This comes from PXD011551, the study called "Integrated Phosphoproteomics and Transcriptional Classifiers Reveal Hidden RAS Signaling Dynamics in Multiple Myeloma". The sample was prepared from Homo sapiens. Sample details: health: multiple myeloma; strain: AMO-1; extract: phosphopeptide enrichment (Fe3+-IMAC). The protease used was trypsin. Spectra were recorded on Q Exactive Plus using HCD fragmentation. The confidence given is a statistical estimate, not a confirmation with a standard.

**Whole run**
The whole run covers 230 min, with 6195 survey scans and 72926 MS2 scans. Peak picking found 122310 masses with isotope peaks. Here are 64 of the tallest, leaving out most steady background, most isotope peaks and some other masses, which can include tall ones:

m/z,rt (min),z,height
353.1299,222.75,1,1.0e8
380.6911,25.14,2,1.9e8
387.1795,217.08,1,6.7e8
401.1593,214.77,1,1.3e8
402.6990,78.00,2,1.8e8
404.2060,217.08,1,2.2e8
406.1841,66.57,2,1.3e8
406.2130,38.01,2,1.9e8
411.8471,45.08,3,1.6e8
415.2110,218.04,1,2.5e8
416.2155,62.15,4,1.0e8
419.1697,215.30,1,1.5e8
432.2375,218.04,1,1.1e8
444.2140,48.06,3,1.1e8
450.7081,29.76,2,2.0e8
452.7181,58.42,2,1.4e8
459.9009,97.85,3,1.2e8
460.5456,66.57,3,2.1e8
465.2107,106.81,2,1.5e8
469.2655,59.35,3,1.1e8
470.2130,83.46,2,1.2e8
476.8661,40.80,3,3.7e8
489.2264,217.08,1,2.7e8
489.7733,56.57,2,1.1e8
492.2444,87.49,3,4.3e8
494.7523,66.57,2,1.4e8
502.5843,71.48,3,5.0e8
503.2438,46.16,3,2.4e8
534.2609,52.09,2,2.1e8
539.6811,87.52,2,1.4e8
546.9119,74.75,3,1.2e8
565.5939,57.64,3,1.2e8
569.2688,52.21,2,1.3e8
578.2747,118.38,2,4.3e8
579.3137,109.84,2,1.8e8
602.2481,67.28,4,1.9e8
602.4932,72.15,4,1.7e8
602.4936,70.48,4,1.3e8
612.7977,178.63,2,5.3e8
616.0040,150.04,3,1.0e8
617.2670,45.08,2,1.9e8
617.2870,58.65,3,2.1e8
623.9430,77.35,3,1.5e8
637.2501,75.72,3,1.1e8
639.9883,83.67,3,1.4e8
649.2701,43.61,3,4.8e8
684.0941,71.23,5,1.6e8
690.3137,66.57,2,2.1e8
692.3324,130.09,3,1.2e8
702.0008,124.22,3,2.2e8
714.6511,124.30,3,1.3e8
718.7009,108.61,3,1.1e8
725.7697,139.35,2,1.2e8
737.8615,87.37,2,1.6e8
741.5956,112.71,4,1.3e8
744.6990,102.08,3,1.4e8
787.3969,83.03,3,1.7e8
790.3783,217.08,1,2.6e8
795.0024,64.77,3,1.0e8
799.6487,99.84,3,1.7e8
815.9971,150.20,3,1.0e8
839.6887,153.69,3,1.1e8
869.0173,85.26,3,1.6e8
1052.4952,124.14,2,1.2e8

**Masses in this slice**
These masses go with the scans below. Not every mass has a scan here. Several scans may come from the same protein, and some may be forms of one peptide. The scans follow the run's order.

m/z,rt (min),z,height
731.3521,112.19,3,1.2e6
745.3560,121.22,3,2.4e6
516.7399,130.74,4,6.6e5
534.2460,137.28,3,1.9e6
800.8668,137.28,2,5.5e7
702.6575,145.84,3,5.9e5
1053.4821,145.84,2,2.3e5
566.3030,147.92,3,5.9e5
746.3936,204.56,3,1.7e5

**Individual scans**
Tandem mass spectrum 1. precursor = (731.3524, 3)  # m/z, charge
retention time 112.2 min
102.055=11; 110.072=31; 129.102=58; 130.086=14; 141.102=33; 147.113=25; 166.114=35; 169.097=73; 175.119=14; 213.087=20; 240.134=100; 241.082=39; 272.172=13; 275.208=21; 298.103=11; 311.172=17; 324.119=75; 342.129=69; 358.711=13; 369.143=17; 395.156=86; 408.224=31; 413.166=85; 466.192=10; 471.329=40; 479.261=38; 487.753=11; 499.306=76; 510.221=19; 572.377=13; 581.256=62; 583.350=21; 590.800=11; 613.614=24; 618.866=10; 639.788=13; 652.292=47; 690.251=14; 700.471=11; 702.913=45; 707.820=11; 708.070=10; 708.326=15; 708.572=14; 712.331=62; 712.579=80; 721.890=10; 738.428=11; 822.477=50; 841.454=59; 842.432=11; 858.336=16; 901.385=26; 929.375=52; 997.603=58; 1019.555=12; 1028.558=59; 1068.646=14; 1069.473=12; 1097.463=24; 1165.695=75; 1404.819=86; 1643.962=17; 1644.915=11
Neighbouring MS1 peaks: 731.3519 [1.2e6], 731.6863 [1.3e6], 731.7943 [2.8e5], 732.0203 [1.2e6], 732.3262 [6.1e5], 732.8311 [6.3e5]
Putative peptide: S(ph)ET(ph)APAAPAAPAPAEKTPVKK
Confidence: very high
Source protein: Histone H1.4 (H1-4, P10412)
Ion assignments:
- 102.055: E immonium
- 129.102: y1-18
- 130.086: y1-17
- 147.113: y1
- 240.134: int. APA
- 275.208: y2
- 311.172: int. APAA
- 408.224: int. PAAPA
- 471.329: y4
- 479.261: int. PAAPAA
- 499.306: y9^2
- 572.377: y5
- 583.350: y11^2
- 618.866: y12^2
- 690.251: b7-98
- 700.471: y6
- 702.913: y14^2
- 738.428: y15^2
- 822.477: y17^2
- 858.336: b9-98
- 929.375: b10-98
- 997.603: y9
- 1068.646: y10
- 1097.463: b12-98
- 1165.695: y11
- 1404.819: y14

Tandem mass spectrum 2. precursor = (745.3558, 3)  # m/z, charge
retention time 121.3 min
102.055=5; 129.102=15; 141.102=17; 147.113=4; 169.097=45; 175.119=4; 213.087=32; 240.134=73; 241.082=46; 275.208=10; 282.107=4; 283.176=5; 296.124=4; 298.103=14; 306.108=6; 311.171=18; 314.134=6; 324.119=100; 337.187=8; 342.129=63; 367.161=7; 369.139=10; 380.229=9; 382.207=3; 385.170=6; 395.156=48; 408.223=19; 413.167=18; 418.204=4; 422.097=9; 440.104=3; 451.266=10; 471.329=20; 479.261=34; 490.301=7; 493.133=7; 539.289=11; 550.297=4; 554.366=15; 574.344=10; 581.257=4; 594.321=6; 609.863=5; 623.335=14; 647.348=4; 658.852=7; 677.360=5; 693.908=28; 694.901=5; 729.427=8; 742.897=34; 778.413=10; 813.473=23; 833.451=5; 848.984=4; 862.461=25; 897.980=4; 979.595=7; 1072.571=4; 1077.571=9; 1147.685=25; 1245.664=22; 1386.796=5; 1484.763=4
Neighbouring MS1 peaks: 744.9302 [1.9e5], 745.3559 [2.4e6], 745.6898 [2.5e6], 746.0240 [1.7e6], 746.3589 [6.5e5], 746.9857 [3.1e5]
Against scan 1, this peptide measures about 42.01 Da heavier. The peaks in common include scan 1's y1, y2 and y4.
Putative peptide: (ac)-S(ph)ETAPAAPAAPAPAEKT(ph)PVKK
Confidence: very high
Source protein: Histone H1.4 (H1-4, P10412)
Ion assignments:
- 102.055: E immonium
- 129.102: y1-18
- 141.102: int. AP-28
- 147.113: y1
- 169.097: int. AP
- 240.134: int. APA
- 241.082: b2-98
- 275.208: y2
- 311.171: int. APAA
- 337.187: int. PAAP
- 342.129: b3-98
- 382.207: y6-17^2
- 408.223: int. PAAPA
- 413.167: b4-98
- 422.097: b3-18
- 440.104: b3
- 471.329: y4
- 479.261: int. PAAPAA
- 490.301: y9-98^2
- 493.133: b4-18
- 539.289: y9^2
- 554.366: y5-98
- 574.344: y11-98^2
- 581.257: b6-98
- 594.321: int. PAPAEK
- 609.863: y12-98^2
- 623.335: y11^2
- 658.852: y12^2
- 693.908: y14-98^2
- 729.427: y15-98^2
- 742.897: y14^2
- 778.413: y15^2
- 813.473: y17-98^2
- 848.984: y18-98^2
- 862.461: y17^2
- 897.980: y18^2
- 979.595: y9-98
- 1077.571: y9
- 1147.685: y11-98
- 1245.664: y11

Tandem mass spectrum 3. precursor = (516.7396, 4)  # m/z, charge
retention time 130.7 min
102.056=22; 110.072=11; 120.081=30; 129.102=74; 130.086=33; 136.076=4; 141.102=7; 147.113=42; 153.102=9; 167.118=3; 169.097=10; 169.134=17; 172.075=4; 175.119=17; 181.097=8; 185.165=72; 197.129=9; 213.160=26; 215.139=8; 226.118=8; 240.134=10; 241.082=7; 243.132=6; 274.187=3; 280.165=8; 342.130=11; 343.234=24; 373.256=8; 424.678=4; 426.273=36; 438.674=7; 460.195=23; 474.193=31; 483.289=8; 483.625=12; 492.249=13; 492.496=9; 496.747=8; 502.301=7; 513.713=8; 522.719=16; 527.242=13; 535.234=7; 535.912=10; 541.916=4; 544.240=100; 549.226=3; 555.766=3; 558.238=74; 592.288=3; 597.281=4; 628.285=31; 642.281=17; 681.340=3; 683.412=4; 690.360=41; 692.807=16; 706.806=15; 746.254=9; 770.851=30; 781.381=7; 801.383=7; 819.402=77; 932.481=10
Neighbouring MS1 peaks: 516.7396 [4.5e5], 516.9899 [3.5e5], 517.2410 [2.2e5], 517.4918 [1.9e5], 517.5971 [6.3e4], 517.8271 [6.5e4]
Putative peptide: S(ph)ETAPAAPAAPAPAEKT(ph)PVK
Confidence: low
Alternative assignments: SET(ph)APAAPAAPAPAEKT(ph)PVK (very low)
Source protein: Histone H1.4 (H1-4, P10412), if the peptide is right
Ion assignments for the first candidate:
- 102.056: E immonium
- 129.102: y1-18
- 130.086: y1-17
- 147.113: y1
- 343.234: y3
- 426.273: y4-98
- 492.249: parent-98^4
- 492.496: parent-98^4 M+1
- 683.412: y6-98
- 770.851: b16^2
- 781.381: y6

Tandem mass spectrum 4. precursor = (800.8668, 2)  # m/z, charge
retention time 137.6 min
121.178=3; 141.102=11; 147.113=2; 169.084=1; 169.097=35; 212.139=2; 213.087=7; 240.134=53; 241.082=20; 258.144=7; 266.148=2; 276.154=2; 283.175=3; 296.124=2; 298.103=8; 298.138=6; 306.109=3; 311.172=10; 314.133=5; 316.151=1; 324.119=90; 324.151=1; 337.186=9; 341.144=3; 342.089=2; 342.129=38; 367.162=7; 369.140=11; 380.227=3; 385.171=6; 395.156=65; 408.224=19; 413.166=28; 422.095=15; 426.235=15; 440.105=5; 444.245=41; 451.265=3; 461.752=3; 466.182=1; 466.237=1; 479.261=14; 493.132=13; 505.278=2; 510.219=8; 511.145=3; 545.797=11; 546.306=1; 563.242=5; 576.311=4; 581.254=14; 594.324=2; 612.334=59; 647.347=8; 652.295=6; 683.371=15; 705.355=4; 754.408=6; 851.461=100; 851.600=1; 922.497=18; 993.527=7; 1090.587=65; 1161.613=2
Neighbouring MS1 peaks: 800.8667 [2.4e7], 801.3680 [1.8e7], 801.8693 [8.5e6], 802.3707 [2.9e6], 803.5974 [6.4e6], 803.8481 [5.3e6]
Against scan 2, this peptide measures about 633.33 Da lighter. The peaks in common include scan 2's b3 and y1. Moved by the same mass, divided by the ion's charge: that scan's y9 to 444.245 (y4 here), y11 to 612.334 (y6 here), y14^2 to 426.235 (y9^2 here), y15^2 to 461.752 (y10^2 here), y17^2 to 545.797 (y12^2 here).
Putative peptide: (ac)-S(ph)ETAPAAPAAPAPAEK
Confidence: very high
Source protein: Histone H1.4 (H1-4, P10412)
Ion assignments:
- 141.102: int. AP-28
- 147.113: y1
- 169.097: int. AP
- 240.134: int. APA
- 241.082: b2-98
- 258.144: y2-18
- 266.148: int. PAP
- 276.154: y2
- 298.138: int. PAE
- 311.172: int. APAA
- 337.186: int. PAAP
- 342.129: b3-98
- 408.224: int. PAAPA
- 413.166: b4-98
- 422.095: b3-18
- 426.235: y9^2
- 440.105: b3
- 444.245: y4
- 461.752: y10^2
- 479.261: int. PAAPAA
- 493.132: b4-18
- 505.278: int. PAAPAP
- 510.219: b5-98
- 511.145: b4
- 545.797: y12^2
- 581.254: b6-98
- 594.324: y6-18
- 612.334: y6
- 652.295: b7-98
- 683.371: y7
- 754.408: y8
- 851.461: y9
- 922.497: y10
- 993.527: y11
- 1090.587: y12
- 1161.613: y13

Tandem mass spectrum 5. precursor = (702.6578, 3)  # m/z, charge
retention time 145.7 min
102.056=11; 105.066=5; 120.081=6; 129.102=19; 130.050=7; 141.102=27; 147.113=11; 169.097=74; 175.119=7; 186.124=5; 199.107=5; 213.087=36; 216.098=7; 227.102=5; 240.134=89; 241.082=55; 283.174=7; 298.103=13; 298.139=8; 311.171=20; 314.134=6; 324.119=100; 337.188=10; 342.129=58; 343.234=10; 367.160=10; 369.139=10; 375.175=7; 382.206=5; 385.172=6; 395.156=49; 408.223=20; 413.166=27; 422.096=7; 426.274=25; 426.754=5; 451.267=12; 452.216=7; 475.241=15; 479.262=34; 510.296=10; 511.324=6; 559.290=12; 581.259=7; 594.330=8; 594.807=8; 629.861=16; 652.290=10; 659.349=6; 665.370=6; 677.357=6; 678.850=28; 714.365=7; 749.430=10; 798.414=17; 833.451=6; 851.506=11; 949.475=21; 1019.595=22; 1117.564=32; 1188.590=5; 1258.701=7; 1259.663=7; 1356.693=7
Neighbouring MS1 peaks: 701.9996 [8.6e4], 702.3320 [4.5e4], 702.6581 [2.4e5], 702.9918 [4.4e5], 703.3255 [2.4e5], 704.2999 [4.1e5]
Against scan 2, this peptide measures about 128.09 Da lighter. Recurring here: scan 2's y1. Moved by the same mass, divided by the ion's charge: scan 2's y4 to 343.234 (y3 here), y9 to 949.475 (y8 here), y9^2 to 475.241 (y8^2 here), y11 to 1117.564 (y10 here), y11^2 to 559.290 (y10^2 here).
Putative peptide: (ac)-S(ph)ETAPAAPAAPAPAEKT(ph)PVK
Confidence: high
Alternative assignments: (ac)-SET(ph)APAAPAAPAPAEKT(ph)PVK (very low)
Source protein: Histone H1.4 (H1-4, P10412)
Ion assignments for the first candidate:
- 102.056: E immonium
- 129.102: y1-18
- 141.102: int. AP-28
- 147.113: y1
- 169.097: int. AP
- 240.134: int. APA
- 241.082: b2-98
- 298.139: int. PAE
- 311.171: int. APAA
- 337.188: int. PAAP
- 342.129: b3-98
- 343.234: y3
- 408.223: int. PAAPA
- 413.166: b4-98
- 422.096: b3-18
- 426.274: y4-98
- 475.241: y8^2
- 479.262: int. PAAPAA
- 510.296: y10-98^2
- 559.290: y10^2
- 581.259: b6-98
- 594.807: y11^2
- 629.861: y13-98^2
- 652.290: b7-98
- 678.850: y13^2
- 714.365: y14^2
- 749.430: y16-98^2
- 798.414: y16^2
- 851.506: y8-98
- 949.475: y8
- 1019.595: y10-98
- 1117.564: y10
- 1356.693: y13

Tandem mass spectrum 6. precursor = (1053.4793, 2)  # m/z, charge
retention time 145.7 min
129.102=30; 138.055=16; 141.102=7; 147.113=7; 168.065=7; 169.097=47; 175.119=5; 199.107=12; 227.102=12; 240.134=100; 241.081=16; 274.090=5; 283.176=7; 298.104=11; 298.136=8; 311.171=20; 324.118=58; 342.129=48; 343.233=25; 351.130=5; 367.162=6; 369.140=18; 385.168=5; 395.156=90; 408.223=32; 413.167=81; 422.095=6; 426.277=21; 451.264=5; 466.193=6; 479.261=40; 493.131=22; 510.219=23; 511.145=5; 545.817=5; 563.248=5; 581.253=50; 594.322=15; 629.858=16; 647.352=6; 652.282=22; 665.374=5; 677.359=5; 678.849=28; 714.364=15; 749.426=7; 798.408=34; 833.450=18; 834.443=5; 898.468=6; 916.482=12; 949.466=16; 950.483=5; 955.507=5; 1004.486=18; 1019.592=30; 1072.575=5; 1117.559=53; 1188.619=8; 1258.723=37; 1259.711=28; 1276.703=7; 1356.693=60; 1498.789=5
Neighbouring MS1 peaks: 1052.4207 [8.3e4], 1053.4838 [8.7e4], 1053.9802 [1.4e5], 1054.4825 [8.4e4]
Same neutral mass as scan 5, in a different charge state and at about the same time. Shared peaks include that scan's y1, y3, y8, y10, y13, y13^2, y14^2 and y16^2.
Putative peptide: (ac)-S(ph)ETAPAAPAAPAPAEKT(ph)PVK
Confidence: high
Source protein: Histone H1.4 (H1-4, P10412)
Ion assignments:
- 129.102: y1-18
- 141.102: int. AP-28
- 147.113: y1
- 169.097: int. AP
- 240.134: int. APA
- 241.081: b2-98
- 311.171: int. APAA
- 342.129: b3-98
- 343.233: y3
- 408.223: int. PAAPA
- 413.167: b4-98
- 422.095: b3-18
- 426.277: y4-98
- 479.261: int. PAAPAA
- 493.131: b4-18
- 510.219: b5-98
- 511.145: b4
- 545.817: y11-98^2
- 581.253: b6-98
- 594.322: int. PAPAEK
- 629.858: y13-98^2
- 652.282: b7-98
- 665.374: y14-98^2
- 678.849: y13^2
- 714.364: y14^2
- 749.426: y16-98^2
- 798.408: y16^2
- 949.466: y8
- 1004.486: parent-98^2
- 1019.592: y10-98
- 1117.559: y10
- 1188.619: y11
- 1258.723: y13-98
- 1356.693: y13
- 1498.789: y15

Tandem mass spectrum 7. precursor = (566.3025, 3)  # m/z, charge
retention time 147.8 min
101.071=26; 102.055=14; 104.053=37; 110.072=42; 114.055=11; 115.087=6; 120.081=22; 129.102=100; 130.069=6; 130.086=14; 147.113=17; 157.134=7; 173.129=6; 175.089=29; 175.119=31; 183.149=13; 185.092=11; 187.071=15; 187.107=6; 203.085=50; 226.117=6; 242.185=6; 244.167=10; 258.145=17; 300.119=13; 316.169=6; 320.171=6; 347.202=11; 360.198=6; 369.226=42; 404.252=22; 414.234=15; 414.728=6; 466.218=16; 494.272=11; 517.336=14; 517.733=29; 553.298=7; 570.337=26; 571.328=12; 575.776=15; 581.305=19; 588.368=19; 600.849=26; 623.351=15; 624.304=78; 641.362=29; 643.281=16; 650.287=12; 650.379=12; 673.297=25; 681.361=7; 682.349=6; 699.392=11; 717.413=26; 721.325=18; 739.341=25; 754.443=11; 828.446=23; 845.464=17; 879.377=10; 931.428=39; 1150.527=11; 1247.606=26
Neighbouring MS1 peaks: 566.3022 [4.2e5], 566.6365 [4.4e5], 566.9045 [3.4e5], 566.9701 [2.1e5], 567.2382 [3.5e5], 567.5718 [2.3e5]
Putative peptide: KIS(ph)GTTALQEALKEK
Confidence: moderate
Alternative assignments: KISGT(ph)TALQEALKEK (very low); KISGTT(ph)ALQEALKEK (very low)
Source protein: CAP-Gly domain-containing linker protein 1 (CLIP1, P30622) (or a close relative)
Ion assignments for the first candidate:
- 101.071: Q immonium
- 102.055: E immonium
- 129.102: y1-18
- 130.069: y2-17^2
- 130.086: y1-17
- 147.113: y1
- 242.185: b2
- 258.145: y2-18
- 404.252: y3
- 414.234: y7-18^2
- 414.728: y7-17^2
- 517.336: y4
- 588.368: y5
- 641.362: b7-98
- 650.287: b6-18
- 699.392: y6-18
- 717.413: y6
- 721.325: b7-18
- 739.341: b7
- 754.443: b8-98
- 828.446: y7-17
- 845.464: y7

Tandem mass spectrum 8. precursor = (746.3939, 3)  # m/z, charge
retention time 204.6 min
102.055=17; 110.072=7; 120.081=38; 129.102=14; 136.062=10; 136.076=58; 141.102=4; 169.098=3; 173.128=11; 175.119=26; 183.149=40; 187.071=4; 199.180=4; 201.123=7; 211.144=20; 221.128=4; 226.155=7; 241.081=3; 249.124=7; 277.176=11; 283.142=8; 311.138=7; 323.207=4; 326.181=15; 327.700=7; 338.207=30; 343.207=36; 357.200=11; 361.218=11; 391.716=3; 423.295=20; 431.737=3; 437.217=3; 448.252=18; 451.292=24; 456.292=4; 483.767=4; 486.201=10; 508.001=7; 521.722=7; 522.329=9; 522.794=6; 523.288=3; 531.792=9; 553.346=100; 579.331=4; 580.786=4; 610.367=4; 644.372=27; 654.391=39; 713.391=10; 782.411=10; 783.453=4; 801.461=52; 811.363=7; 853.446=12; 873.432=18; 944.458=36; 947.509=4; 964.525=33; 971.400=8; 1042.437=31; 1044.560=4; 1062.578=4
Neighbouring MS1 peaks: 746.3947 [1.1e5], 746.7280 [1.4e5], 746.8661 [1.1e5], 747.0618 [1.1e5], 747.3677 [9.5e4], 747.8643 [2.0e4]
Putative peptide: LPPKVESLES(ph)LYFTPIPAR
Confidence: low
Alternative assignments: LPPKVES(ph)LESLYFTPIPAR (low)
Source protein: Nuclear mitotic apparatus protein 1 (NUMA1, Q14980)
Ion assignments for the first candidate:
- 102.055: E immonium
- 120.081: F immonium
- 136.076: Y immonium
- 141.102: int. PA-28
- 169.098: int. PA
- 173.128: int. SL-28
- 175.119: y1
- 183.149: a2
- 201.123: int. SL
- 211.144: b2
- 221.128: int. FT-28
- 226.155: int. PK
- 249.124: int. FT
- 277.176: y5^2
- 283.142: int. YF-28
- 311.138: int. YF
- 323.207: int. PPK
- 326.181: y3-17
- 327.700: y6^2
- 343.207: y3
- 456.292: y4
- 531.792: b10-98^2
- 553.346: y5
- 580.786: b10^2
- 654.391: y6
- 783.453: y7-18
- 801.461: y7
- 964.525: y8
- 1062.578: b10-98

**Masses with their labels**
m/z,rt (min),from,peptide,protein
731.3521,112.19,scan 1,S(ph)ET(ph)APAAPAAPAPAEKTPVKK,H1-4
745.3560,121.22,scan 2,(ac)-S(ph)ETAPAAPAAPAPAEKT(ph)PVKK,H1-4
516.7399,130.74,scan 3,S(ph)ETAPAAPAAPAPAEKT(ph)PVK (only a guess),"H1-4, if the peptide is right"
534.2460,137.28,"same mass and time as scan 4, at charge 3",(ac)-S(ph)ETAPAAPAAPAPAEK,H1-4
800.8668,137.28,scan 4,(ac)-S(ph)ETAPAAPAAPAPAEK,H1-4
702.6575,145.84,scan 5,(ac)-S(ph)ETAPAAPAAPAPAEKT(ph)PVK (site uncertain),H1-4
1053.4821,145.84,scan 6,(ac)-S(ph)ETAPAAPAAPAPAEKT(ph)PVK,H1-4
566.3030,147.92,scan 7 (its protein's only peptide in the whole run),KIS(ph)GTTALQEALKEK (site uncertain),CLIP1 (or a close relative) (rests on one peptide)
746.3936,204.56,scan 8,LPPKVESLES(ph)LYFTPIPAR (site uncertain),NUMA1

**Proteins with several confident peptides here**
- Scans 1, 2, 4, 5 and 6: 3 peptides of Histone H1.4 (H1-4, P10412). These scans cover residues 2-22 of its 219 residues. Scan 3 may belong here too.